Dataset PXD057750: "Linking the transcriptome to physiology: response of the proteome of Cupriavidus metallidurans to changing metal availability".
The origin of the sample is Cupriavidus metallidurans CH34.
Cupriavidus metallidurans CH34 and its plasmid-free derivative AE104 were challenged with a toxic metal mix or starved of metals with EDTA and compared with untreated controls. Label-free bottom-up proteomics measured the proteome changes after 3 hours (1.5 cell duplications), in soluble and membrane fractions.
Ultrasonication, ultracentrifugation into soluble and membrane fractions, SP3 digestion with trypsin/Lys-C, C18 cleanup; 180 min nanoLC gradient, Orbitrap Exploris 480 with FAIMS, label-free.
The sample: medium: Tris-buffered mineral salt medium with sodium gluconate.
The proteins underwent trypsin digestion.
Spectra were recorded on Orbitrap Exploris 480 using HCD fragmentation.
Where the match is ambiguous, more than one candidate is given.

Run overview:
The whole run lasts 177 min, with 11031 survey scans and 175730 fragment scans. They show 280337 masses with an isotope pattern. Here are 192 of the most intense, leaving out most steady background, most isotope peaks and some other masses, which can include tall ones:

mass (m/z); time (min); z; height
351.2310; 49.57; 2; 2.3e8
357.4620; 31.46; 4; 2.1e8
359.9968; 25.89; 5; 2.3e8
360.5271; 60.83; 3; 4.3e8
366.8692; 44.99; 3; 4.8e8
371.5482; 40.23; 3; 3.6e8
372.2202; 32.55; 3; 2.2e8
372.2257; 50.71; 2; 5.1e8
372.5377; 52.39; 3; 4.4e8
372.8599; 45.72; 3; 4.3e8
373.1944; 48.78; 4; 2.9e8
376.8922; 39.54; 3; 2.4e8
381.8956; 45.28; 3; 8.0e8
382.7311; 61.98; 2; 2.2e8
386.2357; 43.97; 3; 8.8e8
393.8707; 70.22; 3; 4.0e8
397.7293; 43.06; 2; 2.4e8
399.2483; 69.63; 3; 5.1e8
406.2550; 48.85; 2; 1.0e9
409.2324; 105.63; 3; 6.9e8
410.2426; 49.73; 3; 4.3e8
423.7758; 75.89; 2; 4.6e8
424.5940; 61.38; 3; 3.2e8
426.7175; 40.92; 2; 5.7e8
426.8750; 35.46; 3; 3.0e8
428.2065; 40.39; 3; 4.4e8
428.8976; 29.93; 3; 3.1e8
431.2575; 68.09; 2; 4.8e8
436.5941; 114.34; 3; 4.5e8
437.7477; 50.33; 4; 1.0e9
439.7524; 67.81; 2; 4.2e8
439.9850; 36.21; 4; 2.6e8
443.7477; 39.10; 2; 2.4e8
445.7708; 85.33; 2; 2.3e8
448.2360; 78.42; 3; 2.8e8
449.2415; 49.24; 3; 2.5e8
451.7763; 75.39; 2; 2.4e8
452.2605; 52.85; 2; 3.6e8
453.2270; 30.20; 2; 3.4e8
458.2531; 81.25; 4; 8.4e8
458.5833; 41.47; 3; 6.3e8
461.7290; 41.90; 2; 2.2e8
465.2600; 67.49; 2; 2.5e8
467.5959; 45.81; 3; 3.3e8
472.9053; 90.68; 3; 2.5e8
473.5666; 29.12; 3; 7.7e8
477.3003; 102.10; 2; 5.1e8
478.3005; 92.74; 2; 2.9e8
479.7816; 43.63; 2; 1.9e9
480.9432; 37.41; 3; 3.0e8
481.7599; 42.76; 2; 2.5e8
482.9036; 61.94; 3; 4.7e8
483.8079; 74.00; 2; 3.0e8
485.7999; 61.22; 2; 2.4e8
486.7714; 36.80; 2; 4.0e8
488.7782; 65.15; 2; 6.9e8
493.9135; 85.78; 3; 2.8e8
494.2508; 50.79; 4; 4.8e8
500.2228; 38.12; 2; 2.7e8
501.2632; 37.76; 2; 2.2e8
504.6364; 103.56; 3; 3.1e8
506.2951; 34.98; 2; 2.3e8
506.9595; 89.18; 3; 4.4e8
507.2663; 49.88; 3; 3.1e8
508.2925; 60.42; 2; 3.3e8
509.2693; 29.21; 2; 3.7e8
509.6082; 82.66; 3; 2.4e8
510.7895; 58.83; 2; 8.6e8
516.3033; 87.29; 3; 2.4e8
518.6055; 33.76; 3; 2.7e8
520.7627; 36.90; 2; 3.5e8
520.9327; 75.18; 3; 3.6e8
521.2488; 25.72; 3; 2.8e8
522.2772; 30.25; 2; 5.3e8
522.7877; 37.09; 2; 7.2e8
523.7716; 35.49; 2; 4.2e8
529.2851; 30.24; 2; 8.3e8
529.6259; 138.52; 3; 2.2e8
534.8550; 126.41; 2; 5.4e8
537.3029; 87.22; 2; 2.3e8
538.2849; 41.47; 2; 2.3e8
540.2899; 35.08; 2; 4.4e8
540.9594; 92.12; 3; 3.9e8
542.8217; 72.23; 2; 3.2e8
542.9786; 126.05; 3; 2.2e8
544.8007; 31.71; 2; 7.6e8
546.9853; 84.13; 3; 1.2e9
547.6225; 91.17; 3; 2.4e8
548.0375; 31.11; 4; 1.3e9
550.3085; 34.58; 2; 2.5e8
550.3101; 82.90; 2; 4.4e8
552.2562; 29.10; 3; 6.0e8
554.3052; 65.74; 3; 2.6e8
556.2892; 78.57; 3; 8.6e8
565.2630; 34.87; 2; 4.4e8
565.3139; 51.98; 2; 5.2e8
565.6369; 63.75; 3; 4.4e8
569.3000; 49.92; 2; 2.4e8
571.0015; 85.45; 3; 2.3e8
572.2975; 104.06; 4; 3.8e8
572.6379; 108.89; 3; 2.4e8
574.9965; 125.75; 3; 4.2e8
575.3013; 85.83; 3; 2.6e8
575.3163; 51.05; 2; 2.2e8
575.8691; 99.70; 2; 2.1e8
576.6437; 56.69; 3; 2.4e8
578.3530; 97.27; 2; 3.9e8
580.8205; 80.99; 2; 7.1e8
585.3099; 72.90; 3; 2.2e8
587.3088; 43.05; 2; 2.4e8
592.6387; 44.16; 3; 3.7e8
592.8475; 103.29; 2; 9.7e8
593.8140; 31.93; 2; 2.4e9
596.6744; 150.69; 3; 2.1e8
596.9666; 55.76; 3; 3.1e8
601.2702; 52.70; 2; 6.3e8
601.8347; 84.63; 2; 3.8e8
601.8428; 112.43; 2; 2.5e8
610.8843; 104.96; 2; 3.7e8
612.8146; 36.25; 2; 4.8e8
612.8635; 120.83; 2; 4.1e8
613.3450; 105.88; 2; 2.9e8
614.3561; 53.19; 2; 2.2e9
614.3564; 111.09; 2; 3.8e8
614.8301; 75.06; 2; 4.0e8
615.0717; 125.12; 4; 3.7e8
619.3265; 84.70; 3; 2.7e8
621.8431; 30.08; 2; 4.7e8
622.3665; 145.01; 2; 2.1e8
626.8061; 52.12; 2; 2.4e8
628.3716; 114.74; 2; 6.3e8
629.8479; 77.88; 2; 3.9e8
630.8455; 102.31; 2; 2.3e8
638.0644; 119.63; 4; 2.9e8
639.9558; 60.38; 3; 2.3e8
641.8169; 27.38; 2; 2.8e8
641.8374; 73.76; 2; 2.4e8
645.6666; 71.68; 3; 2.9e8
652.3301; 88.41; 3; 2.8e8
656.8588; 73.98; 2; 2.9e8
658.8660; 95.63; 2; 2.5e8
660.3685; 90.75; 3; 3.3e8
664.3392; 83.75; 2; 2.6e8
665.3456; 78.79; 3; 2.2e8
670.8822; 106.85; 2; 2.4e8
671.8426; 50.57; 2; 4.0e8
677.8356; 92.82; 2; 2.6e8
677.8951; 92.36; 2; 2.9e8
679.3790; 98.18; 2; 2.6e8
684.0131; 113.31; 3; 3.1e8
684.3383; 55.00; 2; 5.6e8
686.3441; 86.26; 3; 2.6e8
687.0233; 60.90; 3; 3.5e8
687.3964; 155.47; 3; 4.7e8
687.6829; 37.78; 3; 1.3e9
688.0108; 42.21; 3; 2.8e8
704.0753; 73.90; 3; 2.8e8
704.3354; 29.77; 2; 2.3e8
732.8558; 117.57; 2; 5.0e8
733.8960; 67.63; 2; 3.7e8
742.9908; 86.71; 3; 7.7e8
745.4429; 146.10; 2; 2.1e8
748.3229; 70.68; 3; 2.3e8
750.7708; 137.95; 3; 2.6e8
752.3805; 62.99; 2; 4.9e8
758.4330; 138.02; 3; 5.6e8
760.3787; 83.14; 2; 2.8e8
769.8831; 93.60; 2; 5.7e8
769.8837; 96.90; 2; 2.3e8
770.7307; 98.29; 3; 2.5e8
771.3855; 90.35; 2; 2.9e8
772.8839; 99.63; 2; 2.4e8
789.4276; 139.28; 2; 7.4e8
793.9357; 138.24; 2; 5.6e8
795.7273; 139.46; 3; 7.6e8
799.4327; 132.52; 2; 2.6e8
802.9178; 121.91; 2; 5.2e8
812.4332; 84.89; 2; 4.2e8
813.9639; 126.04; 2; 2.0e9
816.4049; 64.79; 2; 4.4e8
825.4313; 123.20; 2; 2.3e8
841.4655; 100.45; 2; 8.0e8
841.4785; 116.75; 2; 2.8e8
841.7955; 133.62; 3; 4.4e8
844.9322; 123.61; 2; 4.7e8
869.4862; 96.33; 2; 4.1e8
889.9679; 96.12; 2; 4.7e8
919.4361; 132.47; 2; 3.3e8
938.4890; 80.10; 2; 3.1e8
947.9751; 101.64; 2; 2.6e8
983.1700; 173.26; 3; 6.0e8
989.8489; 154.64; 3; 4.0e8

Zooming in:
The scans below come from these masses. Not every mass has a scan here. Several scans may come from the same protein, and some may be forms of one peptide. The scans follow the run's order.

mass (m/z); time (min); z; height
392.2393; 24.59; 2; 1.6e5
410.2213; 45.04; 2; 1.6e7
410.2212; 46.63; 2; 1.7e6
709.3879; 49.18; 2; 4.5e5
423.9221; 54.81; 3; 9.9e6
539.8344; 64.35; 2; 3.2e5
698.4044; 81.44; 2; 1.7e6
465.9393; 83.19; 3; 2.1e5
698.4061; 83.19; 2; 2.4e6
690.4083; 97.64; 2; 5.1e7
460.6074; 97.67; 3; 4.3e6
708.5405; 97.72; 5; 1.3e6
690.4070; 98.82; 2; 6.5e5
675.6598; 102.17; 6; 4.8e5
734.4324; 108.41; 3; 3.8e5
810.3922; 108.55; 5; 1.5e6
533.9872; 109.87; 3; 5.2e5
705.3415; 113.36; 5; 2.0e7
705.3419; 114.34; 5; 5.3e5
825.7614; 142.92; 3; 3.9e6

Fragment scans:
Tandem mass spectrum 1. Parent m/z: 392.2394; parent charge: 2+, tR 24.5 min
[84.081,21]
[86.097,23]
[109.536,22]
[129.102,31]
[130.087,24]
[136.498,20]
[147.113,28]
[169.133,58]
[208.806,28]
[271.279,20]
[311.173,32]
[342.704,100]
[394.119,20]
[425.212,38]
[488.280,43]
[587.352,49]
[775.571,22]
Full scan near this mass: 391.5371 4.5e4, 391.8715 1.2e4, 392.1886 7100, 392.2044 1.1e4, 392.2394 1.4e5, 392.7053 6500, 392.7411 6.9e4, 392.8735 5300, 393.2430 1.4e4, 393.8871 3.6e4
Sequence: VPVNNIK
Est. probability: 0.90
Peak assignments: 84.081 [immonium K-17]; 86.097 [immonium L/I]; 129.102 [y_1-18]; 130.087 [y_1-17]; 147.113 [y_1]; 169.133 [a_2]; 311.173 [int PVN]; 342.704 [y_6^2+]; 425.212 [int PVNN]; 488.280 [y_4]; 587.352 [y_5]

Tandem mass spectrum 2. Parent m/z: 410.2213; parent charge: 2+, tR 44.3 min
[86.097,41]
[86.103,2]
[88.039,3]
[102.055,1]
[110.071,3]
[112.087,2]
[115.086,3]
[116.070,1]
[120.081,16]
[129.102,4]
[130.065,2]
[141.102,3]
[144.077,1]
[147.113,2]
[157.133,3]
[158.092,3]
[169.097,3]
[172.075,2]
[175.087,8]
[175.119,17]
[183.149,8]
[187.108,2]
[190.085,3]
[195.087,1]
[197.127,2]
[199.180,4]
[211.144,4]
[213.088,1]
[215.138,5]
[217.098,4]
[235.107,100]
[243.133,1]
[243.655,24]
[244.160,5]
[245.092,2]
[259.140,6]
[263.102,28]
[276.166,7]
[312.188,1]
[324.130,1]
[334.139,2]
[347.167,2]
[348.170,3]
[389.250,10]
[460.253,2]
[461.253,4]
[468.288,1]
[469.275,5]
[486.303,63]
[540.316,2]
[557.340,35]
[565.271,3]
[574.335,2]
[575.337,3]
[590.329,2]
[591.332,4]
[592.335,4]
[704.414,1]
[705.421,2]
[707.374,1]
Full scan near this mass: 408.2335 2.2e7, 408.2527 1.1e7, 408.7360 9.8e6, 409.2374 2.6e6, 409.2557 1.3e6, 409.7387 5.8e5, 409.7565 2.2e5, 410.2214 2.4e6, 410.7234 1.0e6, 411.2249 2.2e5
Sequence: DFAPITR
Est. probability: 0.99
Peak assignments: 86.097 [immonium L/I]; 88.039 [a_1]; 112.087 [immonium R-17]; 120.081 [immonium F]; 141.102 [int AP-28]; 158.092 [y_1-17]; 169.097 [int AP]; 175.119 [y_1]; 183.149 [int PI-28]; 197.127 [int IT-18]; 211.144 [int PI]; 215.138 [int IT]; 235.107 [a_2]; 243.655 [y_4^2+]; 245.092 [b_2-18]; 259.140 [y_2-17]; 263.102 [b_2]; 276.166 [y_2]; 334.139 [b_3]; 389.250 [y_3]; 468.288 [y_4-18]; 469.275 [y_4-17]; 486.303 [y_4]; 540.316 [y_5-17]; 557.340 [y_5]; 704.414 [y_6]

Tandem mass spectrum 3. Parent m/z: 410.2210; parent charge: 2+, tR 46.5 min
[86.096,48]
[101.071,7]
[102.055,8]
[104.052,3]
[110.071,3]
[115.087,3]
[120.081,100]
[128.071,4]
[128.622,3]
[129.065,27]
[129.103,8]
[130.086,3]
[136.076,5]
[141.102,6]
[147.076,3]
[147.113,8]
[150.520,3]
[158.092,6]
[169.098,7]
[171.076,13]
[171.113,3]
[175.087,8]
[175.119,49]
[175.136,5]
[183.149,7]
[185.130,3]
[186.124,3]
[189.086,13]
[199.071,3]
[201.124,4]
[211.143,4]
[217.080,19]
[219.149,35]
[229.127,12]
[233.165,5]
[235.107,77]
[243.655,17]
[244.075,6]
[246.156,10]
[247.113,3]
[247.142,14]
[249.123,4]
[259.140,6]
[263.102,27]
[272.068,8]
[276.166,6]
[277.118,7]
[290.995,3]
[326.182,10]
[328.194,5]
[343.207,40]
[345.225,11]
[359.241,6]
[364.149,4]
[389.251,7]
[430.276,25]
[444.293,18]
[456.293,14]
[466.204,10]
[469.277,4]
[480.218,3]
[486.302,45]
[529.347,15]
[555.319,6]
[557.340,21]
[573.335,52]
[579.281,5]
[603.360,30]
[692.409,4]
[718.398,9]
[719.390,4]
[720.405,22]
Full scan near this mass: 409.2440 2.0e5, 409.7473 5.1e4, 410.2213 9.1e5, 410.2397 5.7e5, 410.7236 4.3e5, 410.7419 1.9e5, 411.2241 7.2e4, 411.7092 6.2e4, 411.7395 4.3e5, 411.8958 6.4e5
Same precursor as scan 2, but 2 min later. Recurring here: that scan's b_2, y_1, y_2, y_3, y_4, y_4^2+ and y_5.
Sequence: DFAPITR
Est. probability: 0.95
Peak assignments: 86.096 [immonium L/I]; 120.081 [immonium F]; 141.102 [int AP-28]; 158.092 [y_1-17]; 169.098 [int AP]; 175.119 [y_1]; 183.149 [int PI-28]; 211.143 [int PI]; 235.107 [a_2]; 243.655 [y_4^2+]; 259.140 [y_2-17]; 263.102 [b_2]; 276.166 [y_2]; 389.251 [y_3]; 469.277 [y_4-17]; 486.302 [y_4]; 557.340 [y_5]

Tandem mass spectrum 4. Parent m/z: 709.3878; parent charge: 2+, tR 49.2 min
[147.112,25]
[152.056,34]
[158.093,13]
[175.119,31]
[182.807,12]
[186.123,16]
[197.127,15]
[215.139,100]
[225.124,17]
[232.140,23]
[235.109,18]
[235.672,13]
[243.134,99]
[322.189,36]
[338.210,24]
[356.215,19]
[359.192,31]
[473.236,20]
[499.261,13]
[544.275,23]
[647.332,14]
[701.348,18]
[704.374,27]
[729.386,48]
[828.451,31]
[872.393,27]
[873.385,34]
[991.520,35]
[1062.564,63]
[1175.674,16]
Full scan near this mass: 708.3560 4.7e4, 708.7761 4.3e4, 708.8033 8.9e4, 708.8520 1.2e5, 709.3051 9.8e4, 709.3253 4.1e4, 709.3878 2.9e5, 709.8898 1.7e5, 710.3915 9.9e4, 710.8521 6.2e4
Sequence: ELIAYVK(+57.02)ANPDK
Est. probability: 0.90
Peak assignments: 147.112 [y_1]; 215.139 [a_2]; 225.124 [b_2-18]; 235.109 [int AY]; 243.134 [b_2]; 338.210 [b_3-18]; 356.215 [b_3]; 359.192 [y_3]; 473.236 [y_4]; 544.275 [y_5]; 729.386 [y_6]; 828.451 [y_7]; 991.520 [y_8]; 1062.564 [y_9]

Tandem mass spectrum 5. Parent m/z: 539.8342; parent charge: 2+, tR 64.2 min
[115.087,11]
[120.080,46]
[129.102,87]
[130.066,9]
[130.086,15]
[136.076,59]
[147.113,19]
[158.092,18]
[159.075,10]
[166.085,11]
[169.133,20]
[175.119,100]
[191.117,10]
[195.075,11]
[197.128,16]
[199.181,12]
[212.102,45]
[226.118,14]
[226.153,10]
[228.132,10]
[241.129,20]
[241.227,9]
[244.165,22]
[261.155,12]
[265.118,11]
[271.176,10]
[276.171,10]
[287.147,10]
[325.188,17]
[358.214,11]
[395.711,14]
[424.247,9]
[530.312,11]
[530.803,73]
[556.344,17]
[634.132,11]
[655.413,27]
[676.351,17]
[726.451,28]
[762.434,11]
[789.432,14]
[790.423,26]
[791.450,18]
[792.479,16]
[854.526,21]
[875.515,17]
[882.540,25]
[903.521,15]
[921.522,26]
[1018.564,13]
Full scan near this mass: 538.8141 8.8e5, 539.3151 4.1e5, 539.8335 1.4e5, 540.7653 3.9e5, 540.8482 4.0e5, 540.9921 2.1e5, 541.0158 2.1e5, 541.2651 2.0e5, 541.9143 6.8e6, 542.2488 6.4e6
Sequence: VPNIVVVNPK
Est. probability: 0.99
Peak assignments: 129.102 [y_1-18]; 130.086 [y_1-17]; 147.113 [y_1]; 169.133 [a_2]; 197.128 [b_2]; 226.153 [y_2-18]; 244.165 [y_2]; 556.344 [y_5]; 655.413 [y_6]; 882.540 [y_8]

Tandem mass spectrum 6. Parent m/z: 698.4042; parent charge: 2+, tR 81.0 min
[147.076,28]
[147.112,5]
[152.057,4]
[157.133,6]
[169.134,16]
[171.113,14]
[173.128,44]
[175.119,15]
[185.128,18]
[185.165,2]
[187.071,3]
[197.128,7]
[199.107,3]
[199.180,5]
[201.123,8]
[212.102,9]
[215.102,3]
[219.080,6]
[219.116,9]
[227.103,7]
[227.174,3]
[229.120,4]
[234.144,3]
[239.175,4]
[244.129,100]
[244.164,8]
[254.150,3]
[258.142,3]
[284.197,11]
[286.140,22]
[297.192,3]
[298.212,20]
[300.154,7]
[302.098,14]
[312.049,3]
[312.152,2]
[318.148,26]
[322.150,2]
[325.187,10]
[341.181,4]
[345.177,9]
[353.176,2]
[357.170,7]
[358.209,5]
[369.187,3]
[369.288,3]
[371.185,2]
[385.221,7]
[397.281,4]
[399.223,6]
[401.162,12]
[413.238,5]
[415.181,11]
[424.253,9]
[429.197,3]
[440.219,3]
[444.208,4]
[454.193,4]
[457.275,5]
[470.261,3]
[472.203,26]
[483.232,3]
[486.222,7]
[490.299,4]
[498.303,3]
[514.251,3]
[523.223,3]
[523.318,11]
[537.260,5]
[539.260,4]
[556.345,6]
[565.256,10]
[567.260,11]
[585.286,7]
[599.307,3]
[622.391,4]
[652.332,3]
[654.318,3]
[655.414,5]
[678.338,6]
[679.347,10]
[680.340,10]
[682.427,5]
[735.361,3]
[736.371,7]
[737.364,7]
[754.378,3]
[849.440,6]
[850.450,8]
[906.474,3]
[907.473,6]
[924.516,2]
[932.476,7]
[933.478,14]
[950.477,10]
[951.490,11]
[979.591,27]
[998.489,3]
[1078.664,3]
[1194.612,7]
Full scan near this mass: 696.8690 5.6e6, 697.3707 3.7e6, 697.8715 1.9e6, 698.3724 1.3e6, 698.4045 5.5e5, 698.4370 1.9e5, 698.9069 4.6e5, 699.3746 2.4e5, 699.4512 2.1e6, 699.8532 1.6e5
Compared with scan 5, the neutral mass is about 317.14 Da heavier. Recurring here: that scan's y_1, y_2, y_5 and y_6.
Sequence: VAM(+15.99)VPNIVVVNPK
Est. probability: 0.90
Peak assignments: 147.112 [y_1]; 171.113 [b_2]; 244.164 [y_2]; 254.150 [b_3-64]; 318.148 [b_3]; 341.181 [y_3-17]; 358.209 [y_3]; 457.275 [y_4]; 490.299 [y_9^2+]; 556.345 [y_5]; 655.414 [y_6]; 979.591 [y_9]; 1078.664 [y_10]

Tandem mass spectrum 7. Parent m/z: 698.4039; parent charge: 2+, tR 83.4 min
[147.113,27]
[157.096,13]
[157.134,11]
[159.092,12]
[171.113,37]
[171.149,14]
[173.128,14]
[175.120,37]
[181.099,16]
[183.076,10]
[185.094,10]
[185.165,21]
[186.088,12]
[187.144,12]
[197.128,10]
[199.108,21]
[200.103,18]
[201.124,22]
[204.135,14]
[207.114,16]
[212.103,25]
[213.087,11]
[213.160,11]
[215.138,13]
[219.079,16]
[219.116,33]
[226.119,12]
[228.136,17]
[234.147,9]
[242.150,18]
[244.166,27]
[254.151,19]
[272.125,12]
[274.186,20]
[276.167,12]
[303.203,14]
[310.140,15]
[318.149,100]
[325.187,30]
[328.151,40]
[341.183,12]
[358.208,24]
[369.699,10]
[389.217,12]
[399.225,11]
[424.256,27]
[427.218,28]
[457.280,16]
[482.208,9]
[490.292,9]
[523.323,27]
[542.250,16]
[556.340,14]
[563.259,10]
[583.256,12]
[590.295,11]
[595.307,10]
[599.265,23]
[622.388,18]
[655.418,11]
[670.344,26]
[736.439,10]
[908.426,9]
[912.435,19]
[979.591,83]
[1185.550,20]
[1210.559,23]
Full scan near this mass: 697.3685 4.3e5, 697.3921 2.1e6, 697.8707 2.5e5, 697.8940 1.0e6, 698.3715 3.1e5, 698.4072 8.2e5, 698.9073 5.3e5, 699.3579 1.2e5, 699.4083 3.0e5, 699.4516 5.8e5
Same precursor as scan 6, but 2 min later. Shared peaks include scan 6's y_1, y_2, y_3, y_4, y_5, y_6, y_9 and y_9^2+.
Sequence: VAM(+15.99)VPNIVVVNPK
Est. probability: 0.99
Peak assignments: 147.113 [y_1]; 171.113 [b_2]; 244.166 [y_2]; 254.151 [b_3-64]; 318.149 [b_3]; 325.187 [int PNI]; 341.183 [y_3-17]; 358.208 [y_3]; 424.256 [int VPNI]; 457.280 [y_4]; 490.292 [y_9^2+]; 523.323 [int PNIVV]; 556.340 [y_5]; 622.388 [int PNIVVV]; 655.418 [y_6]; 979.591 [y_9]

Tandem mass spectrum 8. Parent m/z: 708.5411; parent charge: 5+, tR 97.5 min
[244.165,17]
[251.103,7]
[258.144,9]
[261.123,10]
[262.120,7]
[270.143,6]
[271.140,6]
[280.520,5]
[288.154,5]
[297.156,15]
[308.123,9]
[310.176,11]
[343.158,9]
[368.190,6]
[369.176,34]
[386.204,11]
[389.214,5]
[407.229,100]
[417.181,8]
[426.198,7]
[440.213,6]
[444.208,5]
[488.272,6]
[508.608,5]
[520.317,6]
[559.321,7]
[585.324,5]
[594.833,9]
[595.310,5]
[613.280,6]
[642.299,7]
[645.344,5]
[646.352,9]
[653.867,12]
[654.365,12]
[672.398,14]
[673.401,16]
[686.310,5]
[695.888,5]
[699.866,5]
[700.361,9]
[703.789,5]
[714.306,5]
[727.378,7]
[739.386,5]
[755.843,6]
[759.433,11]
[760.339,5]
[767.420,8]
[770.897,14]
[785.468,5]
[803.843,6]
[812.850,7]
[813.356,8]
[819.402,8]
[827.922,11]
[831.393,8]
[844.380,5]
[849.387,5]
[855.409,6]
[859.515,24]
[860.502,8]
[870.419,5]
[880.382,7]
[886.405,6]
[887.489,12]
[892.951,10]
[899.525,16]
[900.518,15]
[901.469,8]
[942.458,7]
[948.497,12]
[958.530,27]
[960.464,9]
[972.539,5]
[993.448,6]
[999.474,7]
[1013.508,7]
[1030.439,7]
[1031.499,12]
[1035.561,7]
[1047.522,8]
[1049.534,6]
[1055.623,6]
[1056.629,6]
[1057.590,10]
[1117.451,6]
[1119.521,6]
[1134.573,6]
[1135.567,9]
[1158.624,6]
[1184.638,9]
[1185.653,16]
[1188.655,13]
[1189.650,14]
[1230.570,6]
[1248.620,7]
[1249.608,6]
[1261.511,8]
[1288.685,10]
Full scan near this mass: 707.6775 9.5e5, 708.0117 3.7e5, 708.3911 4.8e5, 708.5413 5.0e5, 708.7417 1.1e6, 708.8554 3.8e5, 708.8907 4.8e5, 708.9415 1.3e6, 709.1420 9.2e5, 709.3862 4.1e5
Sequence: LSYGSSGSGSSMHLSGELFNSM(+15.99)TGLHIQHIPYK
Est. probability: 0.90
Peak assignments: 258.144 [int LSG]; 308.123 [int SYG]; 310.176 [y_2]; 407.229 [y_3]; 520.317 [y_4]; 594.833 [y_10-17^2+]; 645.344 [y_11-17^2+]; 653.867 [y_11^2+]; 654.365 [y_11^2+ isotope]; 727.378 [y_12^2+]; 770.897 [y_13^2+]; 803.843 [b_17-18^2+]; 812.850 [b_17^2+]; 813.356 [b_17^2+ isotope]; 819.402 [y_14-17^2+]; 827.922 [y_14^2+]; 892.951 [y_15-17^2+]; 901.469 [y_15^2+]; 1013.508 [y_17-18^2+]; 1035.561 [y_8]; 1188.655 [y_10-17]; 1189.650 [y_10-17 isotope]

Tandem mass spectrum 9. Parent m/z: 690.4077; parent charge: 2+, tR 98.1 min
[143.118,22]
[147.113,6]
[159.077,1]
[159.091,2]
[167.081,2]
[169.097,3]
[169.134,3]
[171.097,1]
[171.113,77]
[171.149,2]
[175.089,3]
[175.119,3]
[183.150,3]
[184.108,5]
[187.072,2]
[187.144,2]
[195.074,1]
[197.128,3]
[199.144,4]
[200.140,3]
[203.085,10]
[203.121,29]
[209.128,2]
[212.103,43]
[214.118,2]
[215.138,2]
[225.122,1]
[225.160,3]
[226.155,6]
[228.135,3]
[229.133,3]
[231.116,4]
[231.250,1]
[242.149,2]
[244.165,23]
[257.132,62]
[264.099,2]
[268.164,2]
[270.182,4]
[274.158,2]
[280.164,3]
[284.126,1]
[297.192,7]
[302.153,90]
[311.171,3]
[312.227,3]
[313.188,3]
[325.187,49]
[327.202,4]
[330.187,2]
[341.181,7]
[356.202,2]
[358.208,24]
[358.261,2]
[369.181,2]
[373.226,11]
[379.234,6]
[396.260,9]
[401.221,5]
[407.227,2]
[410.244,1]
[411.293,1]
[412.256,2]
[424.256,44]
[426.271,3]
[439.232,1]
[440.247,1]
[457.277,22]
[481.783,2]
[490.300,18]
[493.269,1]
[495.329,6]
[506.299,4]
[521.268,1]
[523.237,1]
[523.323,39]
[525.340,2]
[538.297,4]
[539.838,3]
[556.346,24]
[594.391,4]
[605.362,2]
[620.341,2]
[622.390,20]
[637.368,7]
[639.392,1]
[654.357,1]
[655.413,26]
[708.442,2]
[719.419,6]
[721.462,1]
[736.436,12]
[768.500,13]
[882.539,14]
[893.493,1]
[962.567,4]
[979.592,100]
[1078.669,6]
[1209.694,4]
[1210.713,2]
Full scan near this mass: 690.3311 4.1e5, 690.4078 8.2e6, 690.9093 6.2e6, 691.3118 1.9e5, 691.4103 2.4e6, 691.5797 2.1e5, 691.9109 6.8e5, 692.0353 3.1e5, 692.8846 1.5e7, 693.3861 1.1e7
Compared with scan 7, this peptide measures about 15.99 Da lighter. The peaks in common include scan 7's y_1, y_2, y_3, y_4, y_5, y_6, y_9 and y_9^2+. Moved by the same mass: that scan's b_3 to 302.153.
Sequence: VAMVPNIVVVNPK
Est. probability: 0.99
Peak assignments: 143.118 [a_2]; 147.113 [y_1]; 169.134 [int VP-28]; 171.113 [b_2]; 171.149 [int VV-28]; 175.089 [int AM-28]; 184.108 [int PN-28]; 197.128 [int VP]; 199.144 [int VV]; 200.140 [int NI-28]; 203.085 [int AM]; 203.121 [int MV-28]; 212.103 [int PN]; 214.118 [int VN]; 226.155 [y_2-18]; 228.135 [int NI]; 231.116 [int MV]; 244.165 [y_2]; 274.158 [a_3]; 302.153 [b_3]; 311.171 [int VPN]; 312.227 [int IVV]; 313.188 [int VVN]; 325.187 [int PNI]; 327.202 [int NIV]; 341.181 [y_3-17]; 358.208 [y_3]; 373.226 [a_4]; 401.221 [b_4]; 412.256 [int VVVN]; 424.256 [int VPNI]; 426.271 [int NIVV]; 440.247 [y_4-17]; 457.277 [y_4]; 481.783 [y_9-17^2+]; 490.300 [y_9^2+]; 523.323 [int PNIVV]; 539.838 [y_10^2+]; 556.346 [y_5]; 622.390 [int PNIVVV]; 655.413 [y_6]; 768.500 [y_7]; 882.539 [y_8]; 962.567 [y_9-17]; 979.592 [y_9]; 1078.669 [y_10]; 1209.694 [y_11]

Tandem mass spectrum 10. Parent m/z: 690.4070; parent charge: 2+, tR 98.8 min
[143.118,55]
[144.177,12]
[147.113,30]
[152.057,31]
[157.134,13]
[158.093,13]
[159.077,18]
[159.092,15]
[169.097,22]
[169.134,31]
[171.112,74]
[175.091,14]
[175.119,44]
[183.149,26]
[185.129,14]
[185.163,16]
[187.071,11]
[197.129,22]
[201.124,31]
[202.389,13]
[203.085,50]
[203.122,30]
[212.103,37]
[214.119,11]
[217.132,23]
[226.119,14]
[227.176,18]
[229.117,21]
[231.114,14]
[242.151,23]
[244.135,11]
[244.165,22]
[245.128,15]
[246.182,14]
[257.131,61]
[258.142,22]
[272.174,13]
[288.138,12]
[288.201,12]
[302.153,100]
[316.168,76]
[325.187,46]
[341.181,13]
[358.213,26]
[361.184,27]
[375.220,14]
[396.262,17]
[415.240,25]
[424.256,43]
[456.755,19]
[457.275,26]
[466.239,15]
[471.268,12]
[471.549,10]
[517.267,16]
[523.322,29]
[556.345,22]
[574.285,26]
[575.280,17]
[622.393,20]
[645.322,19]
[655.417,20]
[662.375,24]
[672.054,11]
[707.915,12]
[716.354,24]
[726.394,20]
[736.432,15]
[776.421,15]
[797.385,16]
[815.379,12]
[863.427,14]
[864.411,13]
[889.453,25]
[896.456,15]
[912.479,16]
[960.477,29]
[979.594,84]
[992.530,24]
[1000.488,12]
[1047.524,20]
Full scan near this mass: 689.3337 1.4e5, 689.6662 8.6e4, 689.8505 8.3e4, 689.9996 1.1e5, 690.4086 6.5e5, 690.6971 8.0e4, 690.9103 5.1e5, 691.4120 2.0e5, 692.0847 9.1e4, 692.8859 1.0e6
Same precursor as scan 9. Shared peaks include that scan's b_3, y_1, y_2, y_3, y_4, y_5, y_6 and y_9.
Sequence: VAMVPNIVVVNPK
Est. probability: 0.99
Peak assignments: 143.118 [a_2]; 147.113 [y_1]; 171.112 [b_2]; 244.165 [y_2]; 302.153 [b_3]; 325.187 [int PNI]; 341.181 [y_3-17]; 358.213 [y_3]; 424.256 [int VPNI]; 457.275 [y_4]; 523.322 [int PNIVV]; 556.345 [y_5]; 622.393 [int PNIVVV]; 655.417 [y_6]; 979.594 [y_9]

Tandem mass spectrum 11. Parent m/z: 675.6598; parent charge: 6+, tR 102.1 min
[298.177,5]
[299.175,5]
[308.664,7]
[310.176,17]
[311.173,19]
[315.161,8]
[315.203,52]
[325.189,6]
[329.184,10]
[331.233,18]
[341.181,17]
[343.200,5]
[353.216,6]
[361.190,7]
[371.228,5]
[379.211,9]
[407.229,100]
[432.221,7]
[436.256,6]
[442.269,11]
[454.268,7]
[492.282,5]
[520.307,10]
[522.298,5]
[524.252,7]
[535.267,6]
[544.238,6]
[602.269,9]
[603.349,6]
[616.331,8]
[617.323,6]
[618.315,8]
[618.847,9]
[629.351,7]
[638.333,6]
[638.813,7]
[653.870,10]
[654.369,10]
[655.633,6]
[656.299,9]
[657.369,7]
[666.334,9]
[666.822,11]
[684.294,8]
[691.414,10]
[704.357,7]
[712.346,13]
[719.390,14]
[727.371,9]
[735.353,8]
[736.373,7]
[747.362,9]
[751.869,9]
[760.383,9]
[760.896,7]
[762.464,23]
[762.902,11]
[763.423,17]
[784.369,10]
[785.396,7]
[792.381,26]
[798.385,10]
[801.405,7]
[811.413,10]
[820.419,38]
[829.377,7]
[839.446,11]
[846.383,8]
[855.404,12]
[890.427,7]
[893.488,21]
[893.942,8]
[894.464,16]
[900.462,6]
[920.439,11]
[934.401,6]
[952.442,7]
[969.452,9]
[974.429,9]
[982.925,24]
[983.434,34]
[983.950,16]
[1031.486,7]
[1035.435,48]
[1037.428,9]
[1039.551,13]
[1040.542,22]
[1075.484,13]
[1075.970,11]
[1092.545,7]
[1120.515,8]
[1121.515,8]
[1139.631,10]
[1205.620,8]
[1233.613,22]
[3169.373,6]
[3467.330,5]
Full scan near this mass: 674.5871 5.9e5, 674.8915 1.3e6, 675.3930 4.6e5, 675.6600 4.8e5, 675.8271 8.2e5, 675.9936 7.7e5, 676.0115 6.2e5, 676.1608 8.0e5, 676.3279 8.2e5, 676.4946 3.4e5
Against scan 8, the neutral mass is about 510.25 Da heavier. The peaks in common include scan 8's y_2, y_3, y_4 and y_11^2+.
Sequence: AN(+0.98)PDKLSYGSSGSGSSMHLSGELFNSMTGLHIQHIPYK
Est. probability: 0.80
Not ruled out: another sequence or form - 0.20
Peak assignments: 310.176 [y_2]; 329.184 [y_5^2+]; 341.181 [int PDK]; 379.211 [int HIQ]; 407.229 [y_3]; 454.268 [int PDKL]; 492.282 [int KLSY]; 520.307 [y_4]; 603.349 [y_10^2+]; 653.870 [y_11^2+]; 654.369 [y_11^2+ isotope]; 655.633 [b_20^3+]; 657.369 [y_5]; 704.357 [int PDKLSY]; 719.390 [y_12^2+]; 727.371 [b_7]; 762.902 [y_13^2+]; 811.413 [y_14-17^2+]; 890.427 [b_8]; 974.429 [b_20-17^2+]; 982.925 [b_20^2+]; 983.434 [b_20^2+ isotope]; 1075.970 [b_22^2+]; 1121.515 [b_11]

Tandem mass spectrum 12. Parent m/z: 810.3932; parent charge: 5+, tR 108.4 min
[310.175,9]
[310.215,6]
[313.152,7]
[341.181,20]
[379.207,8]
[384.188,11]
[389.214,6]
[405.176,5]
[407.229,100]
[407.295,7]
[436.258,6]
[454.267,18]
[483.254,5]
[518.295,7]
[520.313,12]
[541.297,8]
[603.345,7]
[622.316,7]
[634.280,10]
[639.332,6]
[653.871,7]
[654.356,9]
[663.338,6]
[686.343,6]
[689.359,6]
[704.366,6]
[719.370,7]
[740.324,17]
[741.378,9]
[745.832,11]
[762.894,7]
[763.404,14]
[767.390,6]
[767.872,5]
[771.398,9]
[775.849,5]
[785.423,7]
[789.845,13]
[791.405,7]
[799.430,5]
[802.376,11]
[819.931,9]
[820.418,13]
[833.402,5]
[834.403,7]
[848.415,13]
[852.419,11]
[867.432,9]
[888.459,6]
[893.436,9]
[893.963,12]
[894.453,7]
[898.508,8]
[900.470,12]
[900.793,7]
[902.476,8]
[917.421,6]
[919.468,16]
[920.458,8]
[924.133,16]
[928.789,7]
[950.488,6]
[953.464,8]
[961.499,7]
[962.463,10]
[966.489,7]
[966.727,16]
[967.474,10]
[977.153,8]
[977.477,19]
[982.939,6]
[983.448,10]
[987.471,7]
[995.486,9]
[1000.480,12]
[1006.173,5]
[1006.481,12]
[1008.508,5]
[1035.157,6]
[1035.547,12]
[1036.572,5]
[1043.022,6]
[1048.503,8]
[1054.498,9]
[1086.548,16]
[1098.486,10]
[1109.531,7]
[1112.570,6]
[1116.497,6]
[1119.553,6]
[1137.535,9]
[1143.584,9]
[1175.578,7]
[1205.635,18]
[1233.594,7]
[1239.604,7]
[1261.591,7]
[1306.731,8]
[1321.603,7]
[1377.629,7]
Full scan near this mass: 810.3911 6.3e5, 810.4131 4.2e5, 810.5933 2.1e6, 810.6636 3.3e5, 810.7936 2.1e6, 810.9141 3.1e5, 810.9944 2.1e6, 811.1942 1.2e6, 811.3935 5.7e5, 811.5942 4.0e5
Against scan 8, the neutral mass is about 509.26 Da heavier. Recurring here: that scan's y_2, y_3, y_4 and y_11^2+.
Sequence: ANPDKLSYGSSGSGSSMHLSGELFNSMTGLHIQHIPYK
Est. probability: 0.90
Peak assignments: 310.175 [y_2]; 341.181 [int PDK]; 379.207 [int HIQ]; 407.229 [y_3]; 454.267 [int PDKL]; 518.295 [y_8^2+]; 520.313 [y_4]; 541.297 [int PDKLS]; 603.345 [y_10^2+]; 622.316 [b_6-17]; 653.871 [y_11^2+]; 704.366 [int PDKLSY]; 762.894 [y_13^2+]; 785.423 [y_6]; 819.931 [y_14^2+]; 898.508 [y_7]; 928.789 [y_25^3+]; 1043.022 [y_18^2+]; 1086.548 [y_19^2+]; 1306.731 [y_11]; 1321.603 [b_14]

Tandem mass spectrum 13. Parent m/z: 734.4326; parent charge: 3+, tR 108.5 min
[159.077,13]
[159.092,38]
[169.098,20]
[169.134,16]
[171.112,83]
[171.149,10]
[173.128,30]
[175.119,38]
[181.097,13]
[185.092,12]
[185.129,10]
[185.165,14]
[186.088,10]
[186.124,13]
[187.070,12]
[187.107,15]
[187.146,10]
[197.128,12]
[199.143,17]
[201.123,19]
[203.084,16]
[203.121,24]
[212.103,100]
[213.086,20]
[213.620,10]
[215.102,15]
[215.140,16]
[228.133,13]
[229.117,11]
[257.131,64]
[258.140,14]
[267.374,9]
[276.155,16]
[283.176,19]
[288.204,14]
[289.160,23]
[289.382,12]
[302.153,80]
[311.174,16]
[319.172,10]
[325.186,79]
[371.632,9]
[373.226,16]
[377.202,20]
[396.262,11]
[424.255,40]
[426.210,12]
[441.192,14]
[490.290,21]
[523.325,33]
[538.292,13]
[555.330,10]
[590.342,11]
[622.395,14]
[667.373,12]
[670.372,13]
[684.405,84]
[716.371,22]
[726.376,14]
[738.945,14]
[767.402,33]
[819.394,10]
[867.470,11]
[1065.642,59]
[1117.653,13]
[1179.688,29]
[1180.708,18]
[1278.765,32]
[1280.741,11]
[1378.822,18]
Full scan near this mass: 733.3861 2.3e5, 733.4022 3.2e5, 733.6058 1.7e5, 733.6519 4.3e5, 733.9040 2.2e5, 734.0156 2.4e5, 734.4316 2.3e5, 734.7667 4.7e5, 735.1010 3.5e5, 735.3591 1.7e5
Sequence: VAMVPNIVVVNPK(+57.02)VPVNNIK
Est. probability: 0.40
Not ruled out: another sequence or form - 0.60
Peak assignments: 171.112 [b_2]; 302.153 [b_3]; 311.174 [int VPN]; 325.186 [int PNI]; 424.255 [int VPNI]; 523.325 [int PNIVV]; 590.342 [y_10^2+]; 622.395 [int PNIVVV]; 667.373 [y_6-17]; 684.405 [y_6]; 738.945 [y_13^2+]; 1065.642 [y_9]; 1179.688 [y_10]; 1278.765 [y_11]

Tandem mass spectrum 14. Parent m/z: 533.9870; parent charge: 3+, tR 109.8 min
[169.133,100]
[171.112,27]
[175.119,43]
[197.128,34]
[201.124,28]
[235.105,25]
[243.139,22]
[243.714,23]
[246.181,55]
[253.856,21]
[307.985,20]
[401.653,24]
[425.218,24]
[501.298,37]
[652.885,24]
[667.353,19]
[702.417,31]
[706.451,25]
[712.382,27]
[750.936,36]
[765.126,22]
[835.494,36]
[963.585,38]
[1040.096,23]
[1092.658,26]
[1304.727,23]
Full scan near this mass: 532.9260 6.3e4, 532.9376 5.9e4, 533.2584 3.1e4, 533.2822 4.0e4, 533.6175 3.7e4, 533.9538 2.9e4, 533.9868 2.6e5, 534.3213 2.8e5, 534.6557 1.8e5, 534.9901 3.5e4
Sequence: VPVNNIKELIAYVK
Est. probability: 0.99
Peak assignments: 169.133 [a_2]; 197.128 [b_2]; 246.181 [y_2]; 652.885 [y_11^2+]; 702.417 [y_12^2+]; 706.451 [y_6]; 750.936 [y_13^2+]; 835.494 [y_7]; 963.585 [y_8]

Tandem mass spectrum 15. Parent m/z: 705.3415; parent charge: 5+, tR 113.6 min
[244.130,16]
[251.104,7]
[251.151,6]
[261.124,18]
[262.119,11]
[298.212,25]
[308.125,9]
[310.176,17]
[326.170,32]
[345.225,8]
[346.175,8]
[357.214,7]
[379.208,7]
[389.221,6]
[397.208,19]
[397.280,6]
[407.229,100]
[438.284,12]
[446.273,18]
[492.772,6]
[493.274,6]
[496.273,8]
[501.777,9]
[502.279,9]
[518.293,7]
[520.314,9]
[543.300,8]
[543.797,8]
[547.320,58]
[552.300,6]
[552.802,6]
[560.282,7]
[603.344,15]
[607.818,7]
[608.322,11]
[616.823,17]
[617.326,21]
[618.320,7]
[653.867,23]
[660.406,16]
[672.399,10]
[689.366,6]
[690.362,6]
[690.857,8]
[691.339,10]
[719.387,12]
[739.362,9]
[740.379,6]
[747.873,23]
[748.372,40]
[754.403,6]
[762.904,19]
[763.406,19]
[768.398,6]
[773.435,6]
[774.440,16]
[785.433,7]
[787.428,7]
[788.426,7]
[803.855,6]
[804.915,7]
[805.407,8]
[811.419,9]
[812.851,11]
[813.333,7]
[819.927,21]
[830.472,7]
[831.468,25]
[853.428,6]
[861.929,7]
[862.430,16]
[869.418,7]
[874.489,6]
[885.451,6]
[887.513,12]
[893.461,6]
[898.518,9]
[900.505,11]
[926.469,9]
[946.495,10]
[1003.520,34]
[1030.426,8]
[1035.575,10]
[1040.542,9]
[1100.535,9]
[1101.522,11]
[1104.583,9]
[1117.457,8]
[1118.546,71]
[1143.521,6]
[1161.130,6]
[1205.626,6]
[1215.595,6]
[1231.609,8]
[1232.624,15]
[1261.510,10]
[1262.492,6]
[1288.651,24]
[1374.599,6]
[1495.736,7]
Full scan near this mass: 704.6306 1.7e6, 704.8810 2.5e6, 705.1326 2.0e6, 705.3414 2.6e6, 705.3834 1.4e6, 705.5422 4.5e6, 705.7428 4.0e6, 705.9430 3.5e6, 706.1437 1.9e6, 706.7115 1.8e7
Against scan 8, this peptide measures about 16.00 Da lighter. Shared peaks include scan 8's b_17^2+, y_2, y_3, y_4, y_8 and y_11^2+. Shifted by that mass, divided by the ion's charge: that scan's y_12^2+ to 719.387, y_13^2+ to 762.904, y_14^2+ to 819.927, y_15^2+ to 893.461.
Sequence: LSYGSSGSGSSMHLSGELFNSMTGLHIQHIPYK
Est. probability: 0.90
Peak assignments: 308.125 [int SYG]; 310.176 [y_2]; 346.175 [b_3-18]; 379.208 [int HIQ]; 389.221 [y_3-18]; 407.229 [y_3]; 518.293 [y_8^2+]; 520.314 [y_4]; 603.344 [y_10^2+]; 653.867 [y_11^2+]; 719.387 [y_12^2+]; 762.904 [y_13^2+]; 763.406 [y_13^2+ isotope]; 768.398 [y_6-17]; 785.433 [y_6]; 811.419 [y_14-17^2+]; 812.851 [b_17^2+]; 819.927 [y_14^2+]; 893.461 [y_15^2+]; 898.518 [y_7]; 1035.575 [y_8]

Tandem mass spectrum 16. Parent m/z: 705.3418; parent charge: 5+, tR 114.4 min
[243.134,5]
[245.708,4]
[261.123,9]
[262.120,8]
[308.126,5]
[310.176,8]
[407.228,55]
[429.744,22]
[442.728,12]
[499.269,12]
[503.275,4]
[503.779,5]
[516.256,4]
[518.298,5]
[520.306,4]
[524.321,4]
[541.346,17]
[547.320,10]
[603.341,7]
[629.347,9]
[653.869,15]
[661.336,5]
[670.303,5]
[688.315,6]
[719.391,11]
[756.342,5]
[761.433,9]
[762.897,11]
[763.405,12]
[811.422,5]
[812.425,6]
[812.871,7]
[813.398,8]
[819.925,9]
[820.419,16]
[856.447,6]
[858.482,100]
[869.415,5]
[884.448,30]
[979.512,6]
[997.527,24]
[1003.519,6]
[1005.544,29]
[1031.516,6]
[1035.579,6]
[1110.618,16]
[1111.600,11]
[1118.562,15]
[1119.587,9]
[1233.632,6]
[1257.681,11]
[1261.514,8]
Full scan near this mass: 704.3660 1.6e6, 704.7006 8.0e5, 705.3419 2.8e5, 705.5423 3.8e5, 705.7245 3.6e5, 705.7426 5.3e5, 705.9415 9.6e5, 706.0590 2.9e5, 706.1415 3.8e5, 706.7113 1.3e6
Same precursor as scan 15. Shared peaks include scan 15's y_4, y_8, y_8^2+, y_10^2+, y_11^2+, y_12^2+, y_13^2+ and y_14^2+.
Sequence: LSYGSSGSGSSMHLSGELFNSMTGLHIQHIPYK
Est. probability: 0.90
Peak assignments: 308.126 [int SYG]; 310.176 [y_2]; 407.228 [y_3]; 518.298 [y_8^2+]; 520.306 [y_4]; 603.341 [y_10^2+]; 653.869 [y_11^2+]; 719.391 [y_12^2+]; 762.897 [y_13^2+]; 763.405 [y_13^2+ isotope]; 811.422 [y_14-17^2+]; 819.925 [y_14^2+]; 820.419 [y_14^2+ isotope]; 884.448 [y_15-18^2+]; 1035.579 [y_8]
Probably mixed in: KPGSSPSTAALLFPGYPGVLR, charge 3, m/z 705.73; its peaks: 541.346 [y_5]; 761.433 [y_7]; 858.482 [y_8]; 997.527 [b_11]; 1110.618 [b_12]; 1257.681 [b_13]

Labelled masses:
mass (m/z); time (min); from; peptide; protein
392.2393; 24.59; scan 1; VPVNNIK; bug
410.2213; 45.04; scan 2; DFAPITR; bug
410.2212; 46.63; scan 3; DFAPITR; bug
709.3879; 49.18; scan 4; ELIAYVK(+57.02)ANPDK; bug
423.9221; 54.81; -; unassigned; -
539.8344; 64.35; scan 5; VPNIVVVNPK; bug
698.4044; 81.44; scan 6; VAM(+15.99)VPNIVVVNPK; bug
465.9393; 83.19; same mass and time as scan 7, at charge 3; VAM(+15.99)VPNIVVVNPK; bug
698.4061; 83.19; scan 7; VAM(+15.99)VPNIVVVNPK; bug
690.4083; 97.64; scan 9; VAMVPNIVVVNPK; bug
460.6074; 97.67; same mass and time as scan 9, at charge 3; VAMVPNIVVVNPK; bug
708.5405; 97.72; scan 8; LSYGSSGSGSSMHLSGELFNSM(+15.99)TGLHIQHIPYK; bug
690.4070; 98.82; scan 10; VAMVPNIVVVNPK; bug
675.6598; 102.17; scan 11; AN(+0.98)PDKLSYGSSGSGSSMHLSGELFNSMTGLHIQHIPYK (uncertain); bug, if the peptide is right
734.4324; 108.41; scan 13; VAMVPNIVVVNPK(+57.02)VPVNNIK (only a guess); bug, if the peptide is right
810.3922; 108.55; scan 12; ANPDKLSYGSSGSGSSMHLSGELFNSMTGLHIQHIPYK; bug
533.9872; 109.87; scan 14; VPVNNIKELIAYVK; bug
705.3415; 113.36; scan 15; LSYGSSGSGSSMHLSGELFNSMTGLHIQHIPYK; bug
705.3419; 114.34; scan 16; LSYGSSGSGSSMHLSGELFNSMTGLHIQHIPYK; bug
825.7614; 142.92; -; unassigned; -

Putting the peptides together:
- Scans 1, 2, 3, 4, 5, 6, 7, 8, 9, 10, 12, 14, 15 and 16: 8 peptides of Extra-cytoplasmic Solute Receptor (bug, Q1LH33). These scans cover residues 125-196 of its 334 residues. Scans 11 and 13 may belong here too.